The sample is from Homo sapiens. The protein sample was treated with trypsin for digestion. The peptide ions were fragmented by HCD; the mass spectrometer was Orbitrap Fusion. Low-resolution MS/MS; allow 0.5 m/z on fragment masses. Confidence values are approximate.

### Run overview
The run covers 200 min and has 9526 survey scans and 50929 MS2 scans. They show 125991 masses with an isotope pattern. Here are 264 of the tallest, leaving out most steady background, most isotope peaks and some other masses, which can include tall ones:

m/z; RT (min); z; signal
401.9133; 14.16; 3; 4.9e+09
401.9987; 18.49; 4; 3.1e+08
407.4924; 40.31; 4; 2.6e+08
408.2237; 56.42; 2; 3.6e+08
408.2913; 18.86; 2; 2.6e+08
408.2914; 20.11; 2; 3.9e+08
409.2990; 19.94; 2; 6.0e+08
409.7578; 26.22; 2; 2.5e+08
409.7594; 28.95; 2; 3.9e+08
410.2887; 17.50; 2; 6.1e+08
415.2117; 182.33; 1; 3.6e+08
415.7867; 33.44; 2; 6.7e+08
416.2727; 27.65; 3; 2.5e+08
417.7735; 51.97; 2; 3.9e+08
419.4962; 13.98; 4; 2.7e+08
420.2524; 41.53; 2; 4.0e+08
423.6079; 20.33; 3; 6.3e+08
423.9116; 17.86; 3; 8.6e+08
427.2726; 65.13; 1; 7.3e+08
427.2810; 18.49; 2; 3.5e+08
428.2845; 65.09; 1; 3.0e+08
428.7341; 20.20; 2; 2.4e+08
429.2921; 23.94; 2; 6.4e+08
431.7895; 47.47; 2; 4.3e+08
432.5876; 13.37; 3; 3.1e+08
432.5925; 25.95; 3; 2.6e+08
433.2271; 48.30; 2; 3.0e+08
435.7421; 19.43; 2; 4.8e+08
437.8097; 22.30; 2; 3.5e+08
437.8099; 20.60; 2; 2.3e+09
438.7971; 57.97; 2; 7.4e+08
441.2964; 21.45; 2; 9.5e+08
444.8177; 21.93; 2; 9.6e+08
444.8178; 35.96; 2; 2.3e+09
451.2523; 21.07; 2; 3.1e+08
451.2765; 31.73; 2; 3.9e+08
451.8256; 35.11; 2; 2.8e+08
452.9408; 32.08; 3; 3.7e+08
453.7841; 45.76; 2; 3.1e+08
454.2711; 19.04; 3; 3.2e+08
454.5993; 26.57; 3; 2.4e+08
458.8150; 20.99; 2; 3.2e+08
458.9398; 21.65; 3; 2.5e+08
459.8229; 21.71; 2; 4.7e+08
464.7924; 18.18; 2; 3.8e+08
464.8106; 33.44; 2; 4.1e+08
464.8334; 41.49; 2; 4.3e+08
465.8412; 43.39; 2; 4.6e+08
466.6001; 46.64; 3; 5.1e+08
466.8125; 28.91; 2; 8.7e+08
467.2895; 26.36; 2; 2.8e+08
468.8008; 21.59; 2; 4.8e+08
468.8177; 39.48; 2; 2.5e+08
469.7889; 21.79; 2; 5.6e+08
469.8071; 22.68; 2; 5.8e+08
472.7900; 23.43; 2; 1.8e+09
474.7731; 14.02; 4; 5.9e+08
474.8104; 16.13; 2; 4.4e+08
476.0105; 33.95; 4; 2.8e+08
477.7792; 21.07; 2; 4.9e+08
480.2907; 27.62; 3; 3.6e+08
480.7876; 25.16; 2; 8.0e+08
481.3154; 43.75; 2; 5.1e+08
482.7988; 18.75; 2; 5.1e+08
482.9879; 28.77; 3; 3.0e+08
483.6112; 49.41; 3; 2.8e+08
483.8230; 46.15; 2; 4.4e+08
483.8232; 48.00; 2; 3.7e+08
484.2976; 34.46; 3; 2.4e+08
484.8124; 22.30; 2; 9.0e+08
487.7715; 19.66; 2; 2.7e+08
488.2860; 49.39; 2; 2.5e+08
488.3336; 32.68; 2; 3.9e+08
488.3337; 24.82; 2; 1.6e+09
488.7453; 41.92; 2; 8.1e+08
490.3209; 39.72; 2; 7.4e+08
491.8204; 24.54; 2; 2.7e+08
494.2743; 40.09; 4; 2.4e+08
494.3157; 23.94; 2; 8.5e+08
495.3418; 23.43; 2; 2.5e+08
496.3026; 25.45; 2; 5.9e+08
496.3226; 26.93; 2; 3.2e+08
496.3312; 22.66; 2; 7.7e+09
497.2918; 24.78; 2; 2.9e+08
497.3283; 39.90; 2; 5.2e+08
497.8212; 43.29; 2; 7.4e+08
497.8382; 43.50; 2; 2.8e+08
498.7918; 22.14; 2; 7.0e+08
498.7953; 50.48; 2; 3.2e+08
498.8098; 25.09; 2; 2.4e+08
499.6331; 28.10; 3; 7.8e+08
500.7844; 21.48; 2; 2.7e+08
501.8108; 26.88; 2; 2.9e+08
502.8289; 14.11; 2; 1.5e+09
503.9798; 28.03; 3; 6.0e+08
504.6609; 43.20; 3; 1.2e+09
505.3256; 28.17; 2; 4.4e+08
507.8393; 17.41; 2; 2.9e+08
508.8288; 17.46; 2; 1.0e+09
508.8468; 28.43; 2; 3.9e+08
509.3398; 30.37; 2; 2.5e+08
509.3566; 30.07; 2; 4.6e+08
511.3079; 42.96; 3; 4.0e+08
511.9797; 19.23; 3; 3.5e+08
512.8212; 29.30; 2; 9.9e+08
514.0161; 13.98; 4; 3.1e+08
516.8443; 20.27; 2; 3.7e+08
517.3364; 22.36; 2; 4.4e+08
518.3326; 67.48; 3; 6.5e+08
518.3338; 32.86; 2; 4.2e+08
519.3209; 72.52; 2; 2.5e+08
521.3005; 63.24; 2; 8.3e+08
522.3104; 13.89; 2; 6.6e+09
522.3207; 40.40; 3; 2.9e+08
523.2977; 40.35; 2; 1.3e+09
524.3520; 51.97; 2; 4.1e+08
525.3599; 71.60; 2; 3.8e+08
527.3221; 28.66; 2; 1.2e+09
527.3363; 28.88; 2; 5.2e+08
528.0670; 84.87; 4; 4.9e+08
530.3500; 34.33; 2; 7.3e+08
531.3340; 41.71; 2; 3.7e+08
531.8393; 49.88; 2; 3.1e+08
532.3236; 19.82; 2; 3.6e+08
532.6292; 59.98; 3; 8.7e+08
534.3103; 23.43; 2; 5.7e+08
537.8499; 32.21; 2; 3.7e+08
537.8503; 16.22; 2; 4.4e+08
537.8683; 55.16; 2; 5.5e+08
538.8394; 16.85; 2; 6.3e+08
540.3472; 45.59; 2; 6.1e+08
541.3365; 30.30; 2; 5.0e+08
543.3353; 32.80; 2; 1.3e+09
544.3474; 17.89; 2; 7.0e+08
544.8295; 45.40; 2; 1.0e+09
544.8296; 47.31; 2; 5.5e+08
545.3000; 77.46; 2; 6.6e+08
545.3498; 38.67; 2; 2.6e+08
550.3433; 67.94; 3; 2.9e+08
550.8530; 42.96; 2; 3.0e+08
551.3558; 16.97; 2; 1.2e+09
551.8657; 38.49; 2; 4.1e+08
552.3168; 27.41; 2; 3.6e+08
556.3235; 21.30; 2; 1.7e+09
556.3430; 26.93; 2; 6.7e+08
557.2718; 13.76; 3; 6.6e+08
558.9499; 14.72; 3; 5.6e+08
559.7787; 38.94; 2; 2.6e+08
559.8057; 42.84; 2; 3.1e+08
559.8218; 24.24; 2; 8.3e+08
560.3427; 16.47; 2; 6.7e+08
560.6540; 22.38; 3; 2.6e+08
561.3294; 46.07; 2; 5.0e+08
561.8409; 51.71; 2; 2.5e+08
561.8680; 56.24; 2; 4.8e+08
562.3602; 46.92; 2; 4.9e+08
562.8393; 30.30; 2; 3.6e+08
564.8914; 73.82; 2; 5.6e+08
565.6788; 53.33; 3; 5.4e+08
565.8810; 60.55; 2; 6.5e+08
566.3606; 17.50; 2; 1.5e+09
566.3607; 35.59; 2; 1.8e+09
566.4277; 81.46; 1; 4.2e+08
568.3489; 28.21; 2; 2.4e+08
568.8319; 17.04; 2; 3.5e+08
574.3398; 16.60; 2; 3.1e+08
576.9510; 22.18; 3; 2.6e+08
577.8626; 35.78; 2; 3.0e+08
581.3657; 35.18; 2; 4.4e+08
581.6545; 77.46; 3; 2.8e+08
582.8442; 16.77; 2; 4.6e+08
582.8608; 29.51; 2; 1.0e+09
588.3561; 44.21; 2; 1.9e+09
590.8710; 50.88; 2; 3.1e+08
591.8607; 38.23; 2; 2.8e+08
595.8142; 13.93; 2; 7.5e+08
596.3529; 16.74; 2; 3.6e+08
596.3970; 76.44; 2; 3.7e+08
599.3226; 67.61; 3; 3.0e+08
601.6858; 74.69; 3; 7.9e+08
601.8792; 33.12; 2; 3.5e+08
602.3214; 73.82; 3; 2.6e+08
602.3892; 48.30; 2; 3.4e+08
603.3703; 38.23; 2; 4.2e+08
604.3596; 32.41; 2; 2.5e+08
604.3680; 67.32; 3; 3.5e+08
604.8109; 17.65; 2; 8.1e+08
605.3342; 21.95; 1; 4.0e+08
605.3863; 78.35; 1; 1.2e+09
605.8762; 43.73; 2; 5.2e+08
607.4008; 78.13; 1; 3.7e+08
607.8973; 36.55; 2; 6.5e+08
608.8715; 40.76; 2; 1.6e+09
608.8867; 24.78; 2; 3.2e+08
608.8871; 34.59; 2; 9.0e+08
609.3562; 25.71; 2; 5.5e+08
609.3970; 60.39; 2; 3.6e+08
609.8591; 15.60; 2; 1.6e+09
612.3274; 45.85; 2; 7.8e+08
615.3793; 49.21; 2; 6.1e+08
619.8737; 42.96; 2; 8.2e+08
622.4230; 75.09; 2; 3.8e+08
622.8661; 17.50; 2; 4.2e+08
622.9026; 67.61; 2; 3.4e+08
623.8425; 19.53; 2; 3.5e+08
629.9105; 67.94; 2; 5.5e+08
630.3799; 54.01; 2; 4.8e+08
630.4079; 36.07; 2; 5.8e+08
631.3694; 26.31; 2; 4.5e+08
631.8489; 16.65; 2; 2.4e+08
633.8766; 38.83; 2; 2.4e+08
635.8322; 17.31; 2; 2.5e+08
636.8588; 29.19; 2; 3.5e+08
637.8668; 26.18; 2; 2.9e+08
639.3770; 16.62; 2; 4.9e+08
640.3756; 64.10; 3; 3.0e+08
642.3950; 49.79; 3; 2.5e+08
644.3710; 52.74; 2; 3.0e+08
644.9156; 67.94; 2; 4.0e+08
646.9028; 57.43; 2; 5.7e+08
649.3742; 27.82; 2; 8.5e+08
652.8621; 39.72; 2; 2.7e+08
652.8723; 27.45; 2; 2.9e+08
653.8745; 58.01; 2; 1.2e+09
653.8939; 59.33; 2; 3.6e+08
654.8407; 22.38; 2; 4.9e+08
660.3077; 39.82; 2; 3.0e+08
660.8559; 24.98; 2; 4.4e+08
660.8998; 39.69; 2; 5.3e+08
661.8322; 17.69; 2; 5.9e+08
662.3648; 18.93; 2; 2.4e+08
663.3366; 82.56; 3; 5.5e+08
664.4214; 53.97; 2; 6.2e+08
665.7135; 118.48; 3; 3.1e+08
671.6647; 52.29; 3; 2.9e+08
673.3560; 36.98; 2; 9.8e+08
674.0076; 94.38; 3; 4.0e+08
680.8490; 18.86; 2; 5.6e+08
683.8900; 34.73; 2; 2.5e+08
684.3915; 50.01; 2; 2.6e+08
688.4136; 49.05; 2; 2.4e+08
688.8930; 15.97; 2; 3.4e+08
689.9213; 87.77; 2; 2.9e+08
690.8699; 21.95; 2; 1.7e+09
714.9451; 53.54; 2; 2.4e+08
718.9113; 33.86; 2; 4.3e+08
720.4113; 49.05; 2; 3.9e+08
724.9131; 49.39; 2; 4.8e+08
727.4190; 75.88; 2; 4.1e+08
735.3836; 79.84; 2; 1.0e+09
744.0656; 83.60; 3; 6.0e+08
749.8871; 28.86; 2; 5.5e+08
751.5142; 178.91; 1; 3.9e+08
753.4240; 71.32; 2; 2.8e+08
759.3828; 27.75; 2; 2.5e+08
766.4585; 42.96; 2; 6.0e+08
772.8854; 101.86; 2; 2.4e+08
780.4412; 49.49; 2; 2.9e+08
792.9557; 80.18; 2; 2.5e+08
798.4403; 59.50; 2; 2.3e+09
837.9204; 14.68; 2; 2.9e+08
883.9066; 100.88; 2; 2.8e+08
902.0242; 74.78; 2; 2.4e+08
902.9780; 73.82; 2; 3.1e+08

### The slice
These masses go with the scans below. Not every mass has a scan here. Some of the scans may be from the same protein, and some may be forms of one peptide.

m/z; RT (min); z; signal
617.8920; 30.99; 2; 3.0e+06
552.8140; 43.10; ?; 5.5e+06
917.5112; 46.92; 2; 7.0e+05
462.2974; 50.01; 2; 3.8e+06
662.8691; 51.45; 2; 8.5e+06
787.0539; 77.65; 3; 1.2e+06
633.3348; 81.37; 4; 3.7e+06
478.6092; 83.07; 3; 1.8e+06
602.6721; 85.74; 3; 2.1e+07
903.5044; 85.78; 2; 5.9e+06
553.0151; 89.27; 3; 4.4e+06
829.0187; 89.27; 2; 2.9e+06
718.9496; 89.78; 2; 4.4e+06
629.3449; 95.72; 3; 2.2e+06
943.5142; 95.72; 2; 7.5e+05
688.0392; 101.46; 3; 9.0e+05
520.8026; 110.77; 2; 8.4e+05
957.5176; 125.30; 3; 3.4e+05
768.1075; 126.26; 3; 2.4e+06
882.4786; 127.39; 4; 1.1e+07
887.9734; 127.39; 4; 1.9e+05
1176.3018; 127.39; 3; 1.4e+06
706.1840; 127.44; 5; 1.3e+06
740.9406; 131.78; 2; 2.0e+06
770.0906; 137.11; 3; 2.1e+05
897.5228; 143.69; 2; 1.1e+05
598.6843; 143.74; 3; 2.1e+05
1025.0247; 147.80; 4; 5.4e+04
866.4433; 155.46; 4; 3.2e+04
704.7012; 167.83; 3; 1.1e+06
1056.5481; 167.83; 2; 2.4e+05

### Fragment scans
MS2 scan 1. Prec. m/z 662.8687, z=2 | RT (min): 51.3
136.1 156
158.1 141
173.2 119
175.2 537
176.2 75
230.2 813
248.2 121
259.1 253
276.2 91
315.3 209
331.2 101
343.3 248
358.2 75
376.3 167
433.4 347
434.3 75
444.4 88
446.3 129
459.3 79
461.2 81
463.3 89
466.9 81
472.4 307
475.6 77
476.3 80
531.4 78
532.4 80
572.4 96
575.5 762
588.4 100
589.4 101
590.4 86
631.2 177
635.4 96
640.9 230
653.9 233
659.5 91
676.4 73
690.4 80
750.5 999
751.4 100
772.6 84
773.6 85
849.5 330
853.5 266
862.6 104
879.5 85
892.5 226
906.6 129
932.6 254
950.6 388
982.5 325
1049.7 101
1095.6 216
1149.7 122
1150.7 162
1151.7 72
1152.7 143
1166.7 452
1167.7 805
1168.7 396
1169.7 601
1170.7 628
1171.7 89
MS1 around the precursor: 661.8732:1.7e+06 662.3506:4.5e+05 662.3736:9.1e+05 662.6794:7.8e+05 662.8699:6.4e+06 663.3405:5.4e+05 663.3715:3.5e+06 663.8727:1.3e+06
Fragment matches: b4 750.5, y5 575.5, y1 175.2, b6 950.6, b5 849.5, y8 982.5, b2 472.4, y7 853.5, b6-H2O 932.6, y2-NH3 259.1, b1 343.3, prec-H2O++ 653.9, a1 315.3, b8 1150.7, immonium Y 136.1, y1-NH3 158.1, b7 1049.7, b4 isotope 751.4, b3 635.4, y2 276.2, a2 444.4, y6 690.4, y4 476.3, y4-NH3 459.3, y3-NH3 358.2, b8 isotope 1151.7
Call: [TMT6plex]-LEYDVTVTR (confidence 0.99)

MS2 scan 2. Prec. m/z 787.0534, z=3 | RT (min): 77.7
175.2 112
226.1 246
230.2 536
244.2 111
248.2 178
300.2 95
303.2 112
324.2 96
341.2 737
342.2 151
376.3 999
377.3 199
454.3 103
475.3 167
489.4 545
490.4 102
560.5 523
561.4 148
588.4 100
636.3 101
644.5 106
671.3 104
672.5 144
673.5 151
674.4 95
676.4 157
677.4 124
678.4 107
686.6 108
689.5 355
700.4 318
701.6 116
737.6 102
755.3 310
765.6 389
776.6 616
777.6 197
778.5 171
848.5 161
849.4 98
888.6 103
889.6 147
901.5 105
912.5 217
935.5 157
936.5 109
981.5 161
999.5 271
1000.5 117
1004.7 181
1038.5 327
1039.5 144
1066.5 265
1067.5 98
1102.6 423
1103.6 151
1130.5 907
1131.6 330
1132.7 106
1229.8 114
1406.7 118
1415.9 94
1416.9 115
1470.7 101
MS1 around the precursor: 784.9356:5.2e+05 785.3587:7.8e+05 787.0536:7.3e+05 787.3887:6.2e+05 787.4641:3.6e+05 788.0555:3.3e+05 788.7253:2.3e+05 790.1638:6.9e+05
Fragment matches: y1 376.3, b9 1130.5, y5 776.6, y2 489.4, y3 560.5, y4 689.5, b9 isotope 1131.6, b5 700.4, b8 999.5, b7 912.5, y1 isotope 377.3, y5 isotope 777.6, y7 1004.7, b3 475.3, b8-H2O 981.5, y3 isotope 561.4, y6 889.6, b8 isotope 1000.5, b5 isotope 701.6, y9 1229.8, y8 1132.7, y2 isotope 490.4, b12 1470.7
Call: [Acetyl]-M[Oxidation]ERPQPDSMPQDLSEALK[TMT6plex] (confidence 0.99)

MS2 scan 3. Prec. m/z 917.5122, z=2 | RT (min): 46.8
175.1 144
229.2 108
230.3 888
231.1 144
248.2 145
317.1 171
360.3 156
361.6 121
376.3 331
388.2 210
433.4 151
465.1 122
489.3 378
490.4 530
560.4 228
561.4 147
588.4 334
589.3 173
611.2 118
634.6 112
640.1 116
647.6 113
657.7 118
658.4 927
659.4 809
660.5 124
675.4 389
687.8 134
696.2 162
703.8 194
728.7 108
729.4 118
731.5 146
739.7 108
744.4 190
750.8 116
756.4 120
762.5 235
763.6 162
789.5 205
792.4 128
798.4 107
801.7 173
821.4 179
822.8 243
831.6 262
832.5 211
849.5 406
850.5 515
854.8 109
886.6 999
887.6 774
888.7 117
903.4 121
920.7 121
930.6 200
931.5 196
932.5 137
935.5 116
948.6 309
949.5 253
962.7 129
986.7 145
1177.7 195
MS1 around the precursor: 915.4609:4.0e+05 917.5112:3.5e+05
Fragment matches: y7 886.6, y5 658.4, y3 490.4, b7 849.5, b5 675.4, b3 489.3, b4 588.4, y1 376.3, b8 948.6, b6 762.5, a4 560.4, b2 388.2, y6 789.5, b8-H2O 930.6, b6-H2O 744.4, b4 isotope 589.3, b1 317.1, a2 360.3, y2 433.4, y4 561.4
Call: [TMT6plex]-SATVSSSVPMPAGGK[TMT6plex] (confidence 0.99)

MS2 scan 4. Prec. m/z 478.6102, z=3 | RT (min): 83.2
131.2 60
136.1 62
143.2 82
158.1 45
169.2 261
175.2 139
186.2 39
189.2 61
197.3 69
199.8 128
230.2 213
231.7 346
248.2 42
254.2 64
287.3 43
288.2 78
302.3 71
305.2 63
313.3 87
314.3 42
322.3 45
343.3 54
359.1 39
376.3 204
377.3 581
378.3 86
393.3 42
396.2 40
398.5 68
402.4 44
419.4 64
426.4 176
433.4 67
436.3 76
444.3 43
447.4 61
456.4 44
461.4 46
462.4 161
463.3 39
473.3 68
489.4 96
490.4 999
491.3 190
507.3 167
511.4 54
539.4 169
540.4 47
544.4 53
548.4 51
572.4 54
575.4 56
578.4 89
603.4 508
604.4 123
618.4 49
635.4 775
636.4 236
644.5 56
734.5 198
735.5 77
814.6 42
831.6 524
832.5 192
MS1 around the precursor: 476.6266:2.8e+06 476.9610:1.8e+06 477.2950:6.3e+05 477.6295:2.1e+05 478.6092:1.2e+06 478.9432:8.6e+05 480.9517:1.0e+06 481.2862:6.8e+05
Fragment matches: b2 490.4, y6 635.4, b1 377.3, y8 831.6, b3 603.4, y6 isotope 636.4, y7 734.5, y8 isotope 832.5, b2 isotope 491.3, y4 507.3, a2 462.4, y1 175.2, b3 isotope 604.4, y4-H2O 489.4, y5 578.4, b1 isotope 378.3, y7 isotope 735.5, y3 436.3, y2-NH3 305.2, a3 575.4, y6-NH3 618.4, y2 322.3
Call: [TMT6plex]-M[Oxidation]ILPVGAANFR (confidence 0.99)

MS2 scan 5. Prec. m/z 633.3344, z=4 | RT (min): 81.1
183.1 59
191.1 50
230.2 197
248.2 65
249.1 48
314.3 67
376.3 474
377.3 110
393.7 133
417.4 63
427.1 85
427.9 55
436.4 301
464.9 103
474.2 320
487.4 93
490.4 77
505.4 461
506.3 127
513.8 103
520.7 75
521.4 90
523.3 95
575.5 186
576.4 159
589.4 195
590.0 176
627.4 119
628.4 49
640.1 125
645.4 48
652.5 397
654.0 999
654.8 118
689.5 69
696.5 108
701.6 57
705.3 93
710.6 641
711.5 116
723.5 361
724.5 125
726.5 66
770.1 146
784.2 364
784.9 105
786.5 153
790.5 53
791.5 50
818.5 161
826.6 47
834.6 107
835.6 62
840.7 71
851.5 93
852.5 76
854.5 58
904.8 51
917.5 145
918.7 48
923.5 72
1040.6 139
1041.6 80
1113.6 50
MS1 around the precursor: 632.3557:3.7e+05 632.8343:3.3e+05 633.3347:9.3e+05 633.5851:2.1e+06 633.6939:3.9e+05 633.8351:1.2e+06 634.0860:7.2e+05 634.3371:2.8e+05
Fragment matches: b9++ 654.0, b10++ 710.6, y1 376.3, y2 505.4, y3 652.5, b11++ 784.2, y4 723.5, b10+++ 474.2, b9+++ 436.4, b8++ 589.4, b7 1040.6, y2 isotope 506.3, y4 isotope 724.5, b3 627.4, y1 isotope 377.3, y5-NH3 834.6, b11+++ 523.3, y2-H2O 487.4, y5 851.5, b7 isotope 1041.6, b2 490.4, b12++ 840.7, b3++ 314.3, b4 726.5, y5-NH3 isotope 835.6, b5 854.5, b13++ 904.8, b3 isotope 628.4
Call: [TMT6plex]-MEHVQADHELFLQAFEK[TMT6plex] (confidence 0.99)

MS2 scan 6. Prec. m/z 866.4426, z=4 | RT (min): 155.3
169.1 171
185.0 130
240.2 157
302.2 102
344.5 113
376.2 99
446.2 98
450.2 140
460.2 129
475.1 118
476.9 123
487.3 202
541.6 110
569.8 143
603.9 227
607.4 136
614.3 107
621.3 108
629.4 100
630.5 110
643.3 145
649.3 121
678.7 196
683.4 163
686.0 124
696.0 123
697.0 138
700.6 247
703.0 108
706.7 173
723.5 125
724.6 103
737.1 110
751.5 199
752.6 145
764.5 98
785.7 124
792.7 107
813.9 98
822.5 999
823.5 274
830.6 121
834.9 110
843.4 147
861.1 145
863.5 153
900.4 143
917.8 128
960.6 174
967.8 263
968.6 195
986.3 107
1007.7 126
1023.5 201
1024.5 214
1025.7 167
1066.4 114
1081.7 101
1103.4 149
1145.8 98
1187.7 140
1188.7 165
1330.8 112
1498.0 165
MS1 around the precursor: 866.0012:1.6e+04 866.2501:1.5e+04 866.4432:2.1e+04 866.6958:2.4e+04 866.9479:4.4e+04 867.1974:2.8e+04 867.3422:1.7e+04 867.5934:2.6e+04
Fragment matches: b6 822.5, b6 isotope 823.5, y11 967.8, y8 700.6, y12 1024.5, y5 487.3, b5 751.5, y11 isotope 968.6, y12 isotope 1025.7, y17 1498.0, y8-NH3 683.4, b19++ 1103.4, y20++ 900.4, y13 1187.7, b2 450.2, y12-NH3 1007.7, a5 723.5, y7 629.4
Call: [TMT6plex]-GYPGFAPSYGYQFPGFPAAAYGPVAAAAVAAAR (confidence 0.90)

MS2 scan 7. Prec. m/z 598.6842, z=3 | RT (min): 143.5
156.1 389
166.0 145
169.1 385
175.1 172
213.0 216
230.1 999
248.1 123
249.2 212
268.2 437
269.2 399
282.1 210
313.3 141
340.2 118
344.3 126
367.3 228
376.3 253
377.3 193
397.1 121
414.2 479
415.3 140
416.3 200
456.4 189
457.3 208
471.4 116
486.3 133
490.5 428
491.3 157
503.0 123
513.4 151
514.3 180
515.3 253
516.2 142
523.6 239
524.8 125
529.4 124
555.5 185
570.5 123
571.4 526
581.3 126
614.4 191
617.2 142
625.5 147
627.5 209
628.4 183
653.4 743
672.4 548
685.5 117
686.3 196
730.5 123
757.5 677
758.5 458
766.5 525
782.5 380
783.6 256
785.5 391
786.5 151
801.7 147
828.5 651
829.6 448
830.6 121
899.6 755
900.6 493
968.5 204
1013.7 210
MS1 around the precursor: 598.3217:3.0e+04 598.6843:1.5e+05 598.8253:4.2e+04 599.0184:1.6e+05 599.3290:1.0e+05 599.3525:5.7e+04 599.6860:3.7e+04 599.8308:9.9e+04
Fragment matches: b7 899.6, b5 757.5, b6 828.5, b3 571.4, b7 isotope 900.6, b6 isotope 829.6, y2 269.2, y1 156.1, y7 782.5, y4 515.3, y3 416.3, y5 614.4, b2 456.4, b9++ 555.5, y6 685.5
Call: [TMT6plex]-LLDGEAALPAVVFLH (confidence 0.99)

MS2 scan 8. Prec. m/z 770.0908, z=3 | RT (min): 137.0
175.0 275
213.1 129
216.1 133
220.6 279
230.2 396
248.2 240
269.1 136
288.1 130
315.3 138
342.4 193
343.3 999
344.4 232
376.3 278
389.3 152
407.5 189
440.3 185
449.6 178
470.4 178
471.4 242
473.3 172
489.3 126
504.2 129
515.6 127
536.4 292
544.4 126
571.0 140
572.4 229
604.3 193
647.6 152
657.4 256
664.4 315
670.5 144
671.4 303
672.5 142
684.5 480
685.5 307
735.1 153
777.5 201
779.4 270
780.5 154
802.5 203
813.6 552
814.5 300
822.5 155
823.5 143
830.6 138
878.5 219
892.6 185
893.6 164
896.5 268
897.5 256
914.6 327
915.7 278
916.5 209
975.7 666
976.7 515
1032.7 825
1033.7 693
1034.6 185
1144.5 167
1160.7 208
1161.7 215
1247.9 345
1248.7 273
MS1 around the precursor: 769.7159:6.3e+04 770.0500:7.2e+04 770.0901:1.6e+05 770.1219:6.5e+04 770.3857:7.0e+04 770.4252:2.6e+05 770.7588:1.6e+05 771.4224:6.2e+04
Fragment matches: b1 343.3, y9 1032.7, y8 975.7, b5 813.6, y8 isotope 976.7, b4 684.5, y11 1247.9, b6 914.6, y5 664.4, b5 isotope 814.5, y4 536.4, y1 175.0, y11 isotope 1248.7, b6-H2O 896.5, y7 878.5, y10 1160.7, y6 777.5, b2 or y7++ 440.3, y3 389.3, a1 315.3, y2 288.1
Call: [TMT6plex]-LPPFETFSQGPTLQFTLR (confidence 0.99)

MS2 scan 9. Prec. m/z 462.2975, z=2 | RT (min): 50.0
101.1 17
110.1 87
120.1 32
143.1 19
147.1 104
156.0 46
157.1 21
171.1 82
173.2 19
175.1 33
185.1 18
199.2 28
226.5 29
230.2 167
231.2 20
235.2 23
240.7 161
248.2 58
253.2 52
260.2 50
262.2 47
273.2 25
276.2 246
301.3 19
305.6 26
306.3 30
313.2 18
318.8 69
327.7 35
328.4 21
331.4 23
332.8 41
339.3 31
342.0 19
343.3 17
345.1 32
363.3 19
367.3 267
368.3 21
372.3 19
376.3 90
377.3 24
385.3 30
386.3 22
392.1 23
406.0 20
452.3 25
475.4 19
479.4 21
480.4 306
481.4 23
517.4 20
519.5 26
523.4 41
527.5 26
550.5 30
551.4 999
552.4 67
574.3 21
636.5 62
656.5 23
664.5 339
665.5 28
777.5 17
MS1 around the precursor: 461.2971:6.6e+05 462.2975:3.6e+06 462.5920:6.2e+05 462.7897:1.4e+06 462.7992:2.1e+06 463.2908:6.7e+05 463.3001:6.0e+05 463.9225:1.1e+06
Fragment matches: b3 551.4, b4 664.5, b2 480.4, b1 367.3, y2 147.1, immonium H 110.1, b3 isotope 552.4, a4 636.5, y3 260.2, a3 523.4, a1 339.3, b4 isotope 665.5, a2 452.3, b2 isotope 481.4, b1 isotope 368.3, b5 777.5
Call: [TMT6plex]-HLAILGA (confidence 0.90)

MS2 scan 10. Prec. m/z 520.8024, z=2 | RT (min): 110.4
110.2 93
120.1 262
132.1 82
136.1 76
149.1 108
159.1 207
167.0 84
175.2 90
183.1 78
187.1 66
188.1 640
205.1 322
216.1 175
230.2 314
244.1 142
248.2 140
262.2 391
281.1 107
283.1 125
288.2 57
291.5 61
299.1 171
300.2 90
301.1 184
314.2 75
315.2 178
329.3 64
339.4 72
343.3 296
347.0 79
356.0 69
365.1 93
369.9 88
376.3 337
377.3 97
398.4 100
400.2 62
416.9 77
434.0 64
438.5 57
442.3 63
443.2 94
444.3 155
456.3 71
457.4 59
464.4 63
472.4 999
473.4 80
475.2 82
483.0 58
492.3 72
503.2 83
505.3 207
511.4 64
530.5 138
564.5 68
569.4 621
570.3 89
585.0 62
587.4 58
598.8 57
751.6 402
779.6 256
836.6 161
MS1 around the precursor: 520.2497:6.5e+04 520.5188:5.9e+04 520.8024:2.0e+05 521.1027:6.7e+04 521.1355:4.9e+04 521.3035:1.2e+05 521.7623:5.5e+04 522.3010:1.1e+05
Fragment matches: y4 or b2 472.4, y5 or b3 569.4, y2 262.2, y1 205.1, b1 343.3, b5 779.6, immonium W 159.1, a1 315.2, b6 836.6, a2 444.3, y2-H2O 244.1, y1-H2O 187.1
Call: [TMT6plex]-IEPPLGW (confidence 0.90)

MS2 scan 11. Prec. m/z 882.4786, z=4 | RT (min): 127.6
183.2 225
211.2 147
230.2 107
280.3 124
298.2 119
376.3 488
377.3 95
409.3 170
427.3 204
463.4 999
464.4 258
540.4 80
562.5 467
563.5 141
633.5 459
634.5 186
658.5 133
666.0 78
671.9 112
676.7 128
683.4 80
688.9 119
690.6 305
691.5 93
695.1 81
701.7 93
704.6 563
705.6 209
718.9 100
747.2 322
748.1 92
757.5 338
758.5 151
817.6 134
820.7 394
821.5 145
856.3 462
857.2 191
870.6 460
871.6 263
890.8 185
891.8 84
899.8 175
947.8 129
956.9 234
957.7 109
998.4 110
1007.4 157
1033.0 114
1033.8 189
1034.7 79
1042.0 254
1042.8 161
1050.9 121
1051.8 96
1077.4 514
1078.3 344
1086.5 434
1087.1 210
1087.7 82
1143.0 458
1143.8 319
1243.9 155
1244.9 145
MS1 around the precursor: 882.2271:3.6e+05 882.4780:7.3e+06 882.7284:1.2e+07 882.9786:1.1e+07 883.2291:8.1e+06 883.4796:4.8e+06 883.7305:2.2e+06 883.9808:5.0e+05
Fragment matches: y2 463.4, y5 704.6, y1 376.3, y3 562.5, b13++ 856.3, b6 870.6, y4 633.5, b19++ 1143.0, b18++ 1086.5, b12++ 820.7, b5 757.5, b11++ 747.2, b10++ 690.6, b6 isotope 871.6, y2 isotope 464.4, b15++ 956.9, y5 isotope 705.6, y8 1033.8, y4 isotope 634.5, b14++ 899.8, b16++ 1007.4, y10 1243.9, b5 isotope 758.5, y10 isotope 1244.9, y3 isotope 563.5, y6 817.6, b4 658.5, b15-H2O++ 947.8, b17++ 1050.9, y1 isotope 377.3, y8 isotope 1034.7
Call: [TMT6plex]-EVEAVIPDHC[Carbamidomethyl]IFASNTSALPISEIAAVSK[TMT6plex] (confidence 0.99)

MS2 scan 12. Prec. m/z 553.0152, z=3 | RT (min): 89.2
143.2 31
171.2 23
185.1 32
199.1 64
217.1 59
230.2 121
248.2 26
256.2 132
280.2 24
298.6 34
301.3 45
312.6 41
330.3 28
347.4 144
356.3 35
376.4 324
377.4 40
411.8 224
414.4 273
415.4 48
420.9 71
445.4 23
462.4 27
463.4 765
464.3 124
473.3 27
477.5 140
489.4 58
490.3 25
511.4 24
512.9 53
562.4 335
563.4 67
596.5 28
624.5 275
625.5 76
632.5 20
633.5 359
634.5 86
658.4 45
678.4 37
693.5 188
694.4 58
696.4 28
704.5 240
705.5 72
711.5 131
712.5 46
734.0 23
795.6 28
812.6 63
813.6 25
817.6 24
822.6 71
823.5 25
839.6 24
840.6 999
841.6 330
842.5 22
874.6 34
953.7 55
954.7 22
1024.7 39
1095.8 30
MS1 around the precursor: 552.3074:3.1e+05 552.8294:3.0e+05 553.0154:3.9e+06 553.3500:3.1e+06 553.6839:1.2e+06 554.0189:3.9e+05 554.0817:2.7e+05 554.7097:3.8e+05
Relative to scan 11, this peptide measures about 1869.86 Da lighter. The peaks in common include that scan's y1, y2, y3, y4, y5 and y6.
Fragment matches: b6 840.6, y2 463.4, y4 633.5, y3 562.4, b6 isotope 841.6, y1 376.4, b4 624.5, b2 414.4, y5 704.5, b6-H2O++ 411.8, b5-H2O 693.5, b7++ 477.5, b3++ 256.2, b5 711.5, y2 isotope 464.3, y4 isotope 634.5, b4 isotope 625.5, y5 isotope 705.5, b6-H2O 822.6, b6++ 420.9, y3 isotope 563.4, b5-H2O isotope 694.4, b7 953.7, b8++ 512.9, b2 isotope 415.4, b5 isotope 712.5, b1 301.3, y1 isotope 377.4, b8 1024.7, b9 1095.8, a4 596.5, b6-H2O isotope 823.5, b3 511.4, y6 817.6, y2-H2O 445.4, b7 isotope 954.7, b11-H2O++ 632.5
Call: [TMT6plex]-ALPISEIAAVSK[TMT6plex] (confidence 0.99)

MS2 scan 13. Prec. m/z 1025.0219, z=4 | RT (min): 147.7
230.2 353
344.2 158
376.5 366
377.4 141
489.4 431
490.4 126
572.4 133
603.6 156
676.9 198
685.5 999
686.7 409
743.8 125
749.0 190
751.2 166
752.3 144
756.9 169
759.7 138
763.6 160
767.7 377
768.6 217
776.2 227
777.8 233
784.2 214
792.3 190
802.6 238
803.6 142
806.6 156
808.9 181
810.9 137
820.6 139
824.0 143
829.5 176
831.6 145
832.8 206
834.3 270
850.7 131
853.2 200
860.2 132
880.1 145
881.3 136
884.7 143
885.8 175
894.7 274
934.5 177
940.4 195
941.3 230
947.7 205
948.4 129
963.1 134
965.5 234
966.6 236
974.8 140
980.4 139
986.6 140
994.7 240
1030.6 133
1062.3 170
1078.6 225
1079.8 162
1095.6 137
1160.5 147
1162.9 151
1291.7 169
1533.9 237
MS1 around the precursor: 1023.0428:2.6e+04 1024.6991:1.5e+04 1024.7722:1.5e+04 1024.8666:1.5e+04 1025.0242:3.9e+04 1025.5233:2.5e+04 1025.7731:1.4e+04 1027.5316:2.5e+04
Fragment matches: y4 685.5, y2 489.4, y1 376.5, y7 966.6, b6 965.5, b7 1078.6, b7 isotope 1079.8, b1 344.2, y14++ 884.7, y2 isotope 490.4
Call: [TMT6plex]-NFFEPTLLC[Carbamidomethyl]NVTQDM[Oxidation]LC[Carbamidomethyl]THEETFGPLAPVIK[TMT6plex] picked at isotope +1 (confidence 0.90)

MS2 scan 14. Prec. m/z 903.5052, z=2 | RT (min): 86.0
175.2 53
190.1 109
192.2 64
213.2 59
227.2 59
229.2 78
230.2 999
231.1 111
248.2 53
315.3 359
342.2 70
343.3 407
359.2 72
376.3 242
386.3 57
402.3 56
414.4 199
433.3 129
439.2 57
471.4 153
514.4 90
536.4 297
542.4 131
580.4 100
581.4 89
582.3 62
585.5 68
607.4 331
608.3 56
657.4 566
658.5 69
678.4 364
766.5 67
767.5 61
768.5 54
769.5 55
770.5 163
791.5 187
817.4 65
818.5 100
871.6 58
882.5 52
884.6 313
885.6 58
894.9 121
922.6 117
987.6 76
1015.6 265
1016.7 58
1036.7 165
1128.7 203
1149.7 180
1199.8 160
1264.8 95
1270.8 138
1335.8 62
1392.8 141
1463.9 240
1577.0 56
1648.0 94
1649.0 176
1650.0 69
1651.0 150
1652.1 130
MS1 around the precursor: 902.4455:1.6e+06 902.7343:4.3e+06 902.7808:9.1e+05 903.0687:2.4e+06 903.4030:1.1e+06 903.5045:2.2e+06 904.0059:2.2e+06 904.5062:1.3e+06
Fragment matches: b5 657.4, b1 343.3, y4 678.4, a1 315.3, y3 607.4, b7 884.6, y2 536.4, b8 1015.6, y1 376.3, y12 1463.9, b9 1128.7, b2 414.4, y5 791.5, y8 1149.7, y7 1036.7, b6 770.5, b10 1199.8, b3 471.4, y11 1392.8, b11 1270.8, b4 542.4, y6 922.6, y9 1264.8, a4 514.4, a8 987.6, b5 isotope 658.5, y10 1335.8, b8 isotope 1016.7, b7 isotope 885.6, a2 386.3, y3 isotope 608.3
Call: [TMT6plex]-IAGADINMLAAC[Carbamidomethyl]K[TMT6plex] (confidence 0.99)

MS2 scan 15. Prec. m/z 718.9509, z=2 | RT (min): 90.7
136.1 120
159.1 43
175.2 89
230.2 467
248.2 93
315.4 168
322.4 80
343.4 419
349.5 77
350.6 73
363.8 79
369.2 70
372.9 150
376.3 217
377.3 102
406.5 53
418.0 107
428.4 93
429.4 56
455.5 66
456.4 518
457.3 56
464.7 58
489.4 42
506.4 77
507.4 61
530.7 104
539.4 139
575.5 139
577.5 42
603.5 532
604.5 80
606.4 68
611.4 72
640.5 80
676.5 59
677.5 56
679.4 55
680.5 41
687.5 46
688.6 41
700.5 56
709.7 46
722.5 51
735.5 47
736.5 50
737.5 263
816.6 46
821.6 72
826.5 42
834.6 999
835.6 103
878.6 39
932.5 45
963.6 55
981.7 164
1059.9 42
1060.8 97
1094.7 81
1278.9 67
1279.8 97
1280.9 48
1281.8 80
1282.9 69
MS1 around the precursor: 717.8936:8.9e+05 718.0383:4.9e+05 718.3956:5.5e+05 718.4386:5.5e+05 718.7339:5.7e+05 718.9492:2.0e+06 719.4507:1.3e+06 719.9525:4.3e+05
Fragment matches: y5 834.6, b3 603.5, b2 456.4, b1 343.4, y4 737.5, y1 376.3, a1 315.4, y6 981.7, a3 575.5, y2 539.4, immonium Y 136.1, y5++ 418.0, y5 isotope 835.6, a2 428.4, y7 1094.7, b3 isotope 604.5, y3 640.5, y4++ 369.2, b2 isotope 457.3, b4 700.5, y6-H2O 963.6, y5-H2O 816.6
Call: [TMT6plex]-LLFPPTYK[TMT6plex] (confidence 0.99)

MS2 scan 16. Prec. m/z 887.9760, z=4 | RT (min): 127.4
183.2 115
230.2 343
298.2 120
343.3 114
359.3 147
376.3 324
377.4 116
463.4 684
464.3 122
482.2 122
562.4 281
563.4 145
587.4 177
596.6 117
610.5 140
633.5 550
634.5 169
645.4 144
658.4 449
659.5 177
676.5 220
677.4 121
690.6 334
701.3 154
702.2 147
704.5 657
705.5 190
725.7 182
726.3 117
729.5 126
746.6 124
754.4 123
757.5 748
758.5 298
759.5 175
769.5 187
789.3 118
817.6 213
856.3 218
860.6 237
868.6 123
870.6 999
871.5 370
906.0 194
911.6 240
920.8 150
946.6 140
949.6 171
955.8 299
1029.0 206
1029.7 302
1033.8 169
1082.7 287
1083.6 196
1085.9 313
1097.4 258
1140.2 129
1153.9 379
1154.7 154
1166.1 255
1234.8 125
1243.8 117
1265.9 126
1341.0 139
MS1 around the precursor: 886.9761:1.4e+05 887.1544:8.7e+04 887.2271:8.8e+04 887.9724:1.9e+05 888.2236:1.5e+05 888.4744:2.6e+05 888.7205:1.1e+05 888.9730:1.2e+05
Fragment matches: -
Call: unidentified

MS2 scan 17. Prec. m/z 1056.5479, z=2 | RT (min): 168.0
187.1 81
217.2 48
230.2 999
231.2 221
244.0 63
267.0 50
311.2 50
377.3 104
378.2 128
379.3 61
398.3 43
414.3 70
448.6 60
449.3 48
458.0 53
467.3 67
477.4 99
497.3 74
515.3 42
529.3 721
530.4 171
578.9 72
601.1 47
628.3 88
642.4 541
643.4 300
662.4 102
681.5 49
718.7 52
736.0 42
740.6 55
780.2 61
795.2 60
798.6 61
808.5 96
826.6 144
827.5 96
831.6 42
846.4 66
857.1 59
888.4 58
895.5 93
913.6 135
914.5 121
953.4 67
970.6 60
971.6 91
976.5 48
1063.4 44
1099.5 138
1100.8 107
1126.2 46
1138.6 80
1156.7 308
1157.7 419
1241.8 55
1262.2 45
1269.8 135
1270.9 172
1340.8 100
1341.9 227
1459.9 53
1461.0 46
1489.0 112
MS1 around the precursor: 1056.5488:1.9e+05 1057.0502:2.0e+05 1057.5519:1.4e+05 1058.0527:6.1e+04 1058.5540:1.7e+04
Fragment matches: y2 230.2, b3 529.3, b4 642.4, b10 1156.7, b4 isotope 643.4, b3 isotope 530.4, b6 826.6, b9 1099.5, b11 1269.8, b7 913.6, y3 377.3, b12 1340.8, b6-H2O 808.5, b6 isotope 827.5, b7-H2O 895.5, b10-H2O 1138.6, b2 414.3, a6 798.6, b8 970.6, a11 1241.8, a13 1459.9
Call: [TMT6plex]-ALDLPSSGEGLAFFTFPN (confidence 0.99)

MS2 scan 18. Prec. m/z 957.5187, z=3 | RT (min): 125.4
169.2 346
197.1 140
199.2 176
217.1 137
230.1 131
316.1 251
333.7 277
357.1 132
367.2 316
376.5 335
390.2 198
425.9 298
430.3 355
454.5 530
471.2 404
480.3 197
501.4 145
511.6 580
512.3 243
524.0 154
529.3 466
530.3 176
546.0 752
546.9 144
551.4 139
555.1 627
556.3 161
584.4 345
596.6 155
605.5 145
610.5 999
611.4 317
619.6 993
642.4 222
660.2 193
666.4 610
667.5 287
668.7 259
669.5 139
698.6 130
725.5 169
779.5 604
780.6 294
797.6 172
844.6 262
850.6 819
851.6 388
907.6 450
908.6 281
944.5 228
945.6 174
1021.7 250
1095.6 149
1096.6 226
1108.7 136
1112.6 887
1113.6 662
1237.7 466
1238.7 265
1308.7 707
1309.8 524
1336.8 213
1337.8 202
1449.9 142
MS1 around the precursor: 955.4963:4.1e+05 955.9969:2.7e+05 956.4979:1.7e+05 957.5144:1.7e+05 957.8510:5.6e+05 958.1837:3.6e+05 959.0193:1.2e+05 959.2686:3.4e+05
Fragment matches: b10++ 619.6, y11 1112.6, b6 850.6, y13 1308.7, y11 isotope 1113.6, b9++ 555.1, b4 666.4, b5 779.5, b8++ 511.6, b7++ 454.5, y13 isotope 1309.8, b10 1237.7, b7 907.6, y5 471.2, b6 isotope 851.6, y6 584.4, b1 367.2, b6++ 425.9, b5 isotope 780.6, b4 isotope 667.5, b7 isotope 908.6, b4++ 333.7, b10 isotope 1238.7, b8 1021.7, y9 944.5, b11 1336.8, b11 isotope 1337.8, b2 480.3, y9 isotope 945.6, y8 797.6, b12++ 725.5, y11-NH3 1095.6, b12 1449.9, b3 551.4, b9 1108.7, y4 357.1
Call: [TMT6plex]-HIADLAGNSEVILPVPAFNVINGGSH (confidence 0.99)

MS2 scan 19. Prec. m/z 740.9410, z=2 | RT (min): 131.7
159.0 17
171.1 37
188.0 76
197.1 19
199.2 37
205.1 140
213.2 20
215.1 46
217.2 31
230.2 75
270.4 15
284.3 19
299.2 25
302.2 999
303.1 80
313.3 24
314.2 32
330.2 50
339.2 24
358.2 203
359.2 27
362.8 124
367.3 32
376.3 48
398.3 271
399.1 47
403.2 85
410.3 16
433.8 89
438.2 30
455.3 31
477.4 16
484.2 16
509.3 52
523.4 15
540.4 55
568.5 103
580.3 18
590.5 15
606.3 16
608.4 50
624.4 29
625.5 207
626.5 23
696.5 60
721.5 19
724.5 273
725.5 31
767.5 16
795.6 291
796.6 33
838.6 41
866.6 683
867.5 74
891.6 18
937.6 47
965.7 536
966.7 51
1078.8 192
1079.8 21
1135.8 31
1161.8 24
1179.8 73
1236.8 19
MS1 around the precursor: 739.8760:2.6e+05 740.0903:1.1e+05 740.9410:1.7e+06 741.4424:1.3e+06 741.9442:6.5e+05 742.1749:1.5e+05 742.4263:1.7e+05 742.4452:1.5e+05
Fragment matches: y2 302.2, b7 866.6, b8 965.7, b6 795.6, b5 724.5, b4 625.5, b1 358.2, b9 1078.8, y1 205.1, b3 568.5, y3 403.2, b7 isotope 867.5, b10 1179.8, a5 696.5, a3 540.4, b8 isotope 966.7, b4-NH3 608.4, a8 937.6, b6 isotope 796.6, b5 isotope 725.5, b2 455.3, b2-NH3 438.2, b1 isotope 359.2, b10-H2O 1161.8, b4 isotope 626.5, b9 isotope 1079.8
Call: [TMT6plex]-QPIGVAAVITPW (confidence 0.99)

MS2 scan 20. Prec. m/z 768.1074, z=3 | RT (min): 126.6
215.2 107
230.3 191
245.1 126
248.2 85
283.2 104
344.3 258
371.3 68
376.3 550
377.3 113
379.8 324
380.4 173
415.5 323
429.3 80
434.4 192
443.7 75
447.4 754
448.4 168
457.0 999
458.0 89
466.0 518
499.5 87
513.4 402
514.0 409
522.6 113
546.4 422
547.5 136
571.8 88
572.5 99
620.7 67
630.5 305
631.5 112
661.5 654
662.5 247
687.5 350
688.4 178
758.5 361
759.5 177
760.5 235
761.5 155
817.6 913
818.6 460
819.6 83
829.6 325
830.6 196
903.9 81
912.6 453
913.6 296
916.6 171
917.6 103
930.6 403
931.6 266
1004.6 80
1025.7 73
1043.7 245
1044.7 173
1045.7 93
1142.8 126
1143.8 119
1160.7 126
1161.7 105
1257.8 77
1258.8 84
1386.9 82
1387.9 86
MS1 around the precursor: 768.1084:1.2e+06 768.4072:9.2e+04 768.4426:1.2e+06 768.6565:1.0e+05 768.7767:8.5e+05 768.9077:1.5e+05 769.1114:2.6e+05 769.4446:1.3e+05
Fragment matches: y6 817.6, y2 447.4, y4 661.5, y1 376.3, b8++ 466.0, y6 isotope 818.6, b8-H2O 912.6, y3 546.4, b8 930.6, b3-H2O or b9-H2O++ 513.4, b6 758.5, b5 687.5, b7 829.6, b6++ 379.8, b7++ 415.5, b4 or y10++ 630.5, b8-H2O isotope 913.6, b8 isotope 931.6, b5++ 344.3, y4 isotope 662.5, b9 1043.7, y5 760.5, b7 isotope 830.6, b2 434.4, b5 isotope 688.4, b6 isotope 759.5, b9 isotope 1044.7, y7 916.6, y2 isotope 448.4, y3 isotope 547.5, b10 1142.8, y9 1160.7, y1 isotope 377.3, b9++ 522.6, y9 isotope 1161.7, y7 isotope 917.6, y8 1045.7, b10++ or y9-H2O++ 571.8, b12 isotope 1387.9, b12 1386.9, y2-H2O 429.3, b11 1257.8, b9-H2O 1025.7, b11-H2O++ 620.7
Call: [TMT6plex]-GFPVGAATLVDEVGVDVAK[TMT6plex] (confidence 0.99)

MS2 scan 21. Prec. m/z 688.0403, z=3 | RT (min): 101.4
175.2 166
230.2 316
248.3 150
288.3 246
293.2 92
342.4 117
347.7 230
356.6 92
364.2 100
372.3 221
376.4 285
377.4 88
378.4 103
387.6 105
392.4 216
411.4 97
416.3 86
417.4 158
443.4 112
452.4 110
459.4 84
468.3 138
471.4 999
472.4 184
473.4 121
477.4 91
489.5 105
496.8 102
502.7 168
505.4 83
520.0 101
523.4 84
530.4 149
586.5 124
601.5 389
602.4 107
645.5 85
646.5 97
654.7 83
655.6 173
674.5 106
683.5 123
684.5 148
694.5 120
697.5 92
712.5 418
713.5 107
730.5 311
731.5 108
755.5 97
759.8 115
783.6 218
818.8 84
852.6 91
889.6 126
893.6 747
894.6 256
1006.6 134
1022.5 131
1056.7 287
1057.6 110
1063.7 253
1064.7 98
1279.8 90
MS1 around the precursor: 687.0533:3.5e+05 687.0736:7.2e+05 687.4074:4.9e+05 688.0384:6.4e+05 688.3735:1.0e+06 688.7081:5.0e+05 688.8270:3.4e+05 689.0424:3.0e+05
Fragment matches: b3 471.4, y7 893.6, b6 712.5, y5 601.5, y6 730.5, b10 1056.7, y7 isotope 894.6, y9 1063.7, y2 288.3, b2 372.3, b7 783.6, b3 isotope 472.4, b5 655.6, y1 175.2, y3 417.4, y4 530.4, a6 684.5, y8 1006.6, b6-H2O 694.5, a3 443.4, b10 isotope 1057.6, y5 isotope 602.4, b10-H2O++ 520.0, y9 isotope 1064.7, a7 755.5, b8-H2O 852.6, y11 1279.8
Call: [TMT6plex]-AAVPSGAST[Formyl]GIYEALELR (confidence 0.55); else [TMT6plex]-AAVPSGAS[Formyl]TGIYEALELR (confidence 0.35)
Positional isomers that this scan does not fully resolve.

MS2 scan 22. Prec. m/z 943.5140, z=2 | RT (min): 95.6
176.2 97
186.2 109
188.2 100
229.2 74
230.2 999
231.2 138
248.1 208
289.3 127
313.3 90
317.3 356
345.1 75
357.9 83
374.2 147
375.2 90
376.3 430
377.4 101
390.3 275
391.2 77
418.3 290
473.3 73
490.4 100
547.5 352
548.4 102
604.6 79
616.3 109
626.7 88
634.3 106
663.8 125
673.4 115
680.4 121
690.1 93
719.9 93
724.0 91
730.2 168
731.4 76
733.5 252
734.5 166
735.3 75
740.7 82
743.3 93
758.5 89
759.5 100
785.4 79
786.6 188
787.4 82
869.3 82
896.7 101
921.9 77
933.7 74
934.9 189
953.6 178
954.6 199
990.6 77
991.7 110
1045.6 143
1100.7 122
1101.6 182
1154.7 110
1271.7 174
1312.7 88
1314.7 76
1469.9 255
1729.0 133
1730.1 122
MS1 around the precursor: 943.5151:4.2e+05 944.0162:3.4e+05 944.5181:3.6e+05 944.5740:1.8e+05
Fragment matches: y1 376.3, b1 317.3, y3 547.5, b2 418.3, a2 390.3, y4 733.5, b6 786.6, y6 953.6, a1 289.3, y7 1100.7, b5 673.4, b4 616.3, y3 isotope 548.4, y5 896.7, y1 isotope 377.4, y2 490.4, a6 758.5, b6 isotope 787.4, y12++ 785.4, b8 990.6, b7 933.7, y2-NH3 473.3
Call: [TMT6plex]-STPTGLFGYWGNK[TMT6plex] (confidence 0.99)

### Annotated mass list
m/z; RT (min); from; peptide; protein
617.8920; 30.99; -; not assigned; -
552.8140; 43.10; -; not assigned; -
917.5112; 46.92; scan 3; [TMT6plex]-SATVSSSVPMPAGGK[TMT6plex]; SPATA20
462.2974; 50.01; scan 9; [TMT6plex]-HLAILGA; HADHA
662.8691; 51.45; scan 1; [TMT6plex]-LEYDVTVTR; PLEKHA5
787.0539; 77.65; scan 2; [Acetyl]-M[Oxidation]ERPQPDSMPQDLSEALK[TMT6plex]; HMOX1
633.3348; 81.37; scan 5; [TMT6plex]-MEHVQADHELFLQAFEK[TMT6plex]; SUZ12
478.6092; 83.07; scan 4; [TMT6plex]-M[Oxidation]ILPVGAANFR; ENO1
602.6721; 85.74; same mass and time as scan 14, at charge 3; [TMT6plex]-IAGADINMLAAC[Carbamidomethyl]K[TMT6plex]; HADHA
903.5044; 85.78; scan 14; [TMT6plex]-IAGADINMLAAC[Carbamidomethyl]K[TMT6plex]; HADHA
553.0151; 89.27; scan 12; [TMT6plex]-ALPISEIAAVSK[TMT6plex]; HADHA
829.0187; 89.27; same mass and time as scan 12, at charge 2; [TMT6plex]-ALPISEIAAVSK[TMT6plex]; HADHA
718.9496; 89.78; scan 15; [TMT6plex]-LLFPPTYK[TMT6plex]; INPP5K
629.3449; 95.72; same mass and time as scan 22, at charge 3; [TMT6plex]-STPTGLFGYWGNK[TMT6plex]; INPP5K
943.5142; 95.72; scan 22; [TMT6plex]-STPTGLFGYWGNK[TMT6plex]; INPP5K
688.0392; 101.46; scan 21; [TMT6plex]-AAVPSGAST[Formyl]GIYEALELR (site uncertain); ENO1 (or a close relative)
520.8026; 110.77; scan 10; [TMT6plex]-IEPPLGW; NOMO1 (or a close relative)
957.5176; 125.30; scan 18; [TMT6plex]-HIADLAGNSEVILPVPAFNVINGGSH; ENO1
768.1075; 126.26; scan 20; [TMT6plex]-GFPVGAATLVDEVGVDVAK[TMT6plex]; HADHA
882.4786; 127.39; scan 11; [TMT6plex]-EVEAVIPDHC[Carbamidomethyl]IFASNTSALPISEIAAVSK[TMT6plex]; HADHA
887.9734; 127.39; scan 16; not assigned; -
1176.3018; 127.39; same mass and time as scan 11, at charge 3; [TMT6plex]-EVEAVIPDHC[Carbamidomethyl]IFASNTSALPISEIAAVSK[TMT6plex]; HADHA
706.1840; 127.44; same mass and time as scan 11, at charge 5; [TMT6plex]-EVEAVIPDHC[Carbamidomethyl]IFASNTSALPISEIAAVSK[TMT6plex]; HADHA
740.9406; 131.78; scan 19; [TMT6plex]-QPIGVAAVITPW; ALDH5A1
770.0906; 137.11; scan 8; [TMT6plex]-LPPFETFSQGPTLQFTLR; SUZ12
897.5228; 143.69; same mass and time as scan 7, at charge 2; [TMT6plex]-LLDGEAALPAVVFLH; ABHD11
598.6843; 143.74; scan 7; [TMT6plex]-LLDGEAALPAVVFLH; ABHD11
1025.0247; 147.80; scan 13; [TMT6plex]-NFFEPTLLC[Carbamidomethyl]NVTQDM[Oxidation]LC[Carbamidomethyl]THEETFGPLAPVIK[TMT6plex] picked at isotope +1; ALDH5A1
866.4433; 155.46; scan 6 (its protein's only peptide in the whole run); [TMT6plex]-GYPGFAPSYGYQFPGFPAAAYGPVAAAAVAAAR; MSI2 (rests on one peptide)
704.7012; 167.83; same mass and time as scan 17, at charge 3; [TMT6plex]-ALDLPSSGEGLAFFTFPN; HMOX1
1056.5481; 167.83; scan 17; [TMT6plex]-ALDLPSSGEGLAFFTFPN; HMOX1

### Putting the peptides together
- Scans 2 and 17: 2 peptides of Heme oxygenase 1 (HMOX1, P09601). These scans cover residues 1-18 and 154-171 of its 288 residues.
- Scans 4, 18 and 21: 3 peptides of Alpha-enolase (ENO1, P06733). These scans cover residues 33-50, 133-158 and 169-179 of its 434 residues. 1 of the peptides could also come from a close relative.
- Scans 5 and 8: 2 peptides of Polycomb protein SUZ12 (SUZ12, Q15022). These scans cover residues 76-92 and 343-360 of its 739 residues.
- Scans 9, 11, 12, 14 and 20: 5 peptides of Trifunctional enzyme subunit alpha, mitochondrial (HADHA, P40939). These scans cover residues 99-111, 363-369, 461-489 and 579-597 of its 763 residues.
- Scans 13 and 19: 2 peptides of Succinate-semialdehyde dehydrogenase, mitochondrial (ALDH5A1, P51649). These scans cover residues 193-204 and 418-448 of its 535 residues.
- Scans 15 and 22: 2 peptides of Inositol polyphosphate 5-phosphatase K (INPP5K, Q9BT40). These scans cover residues 117-129 and 241-248 of its 448 residues.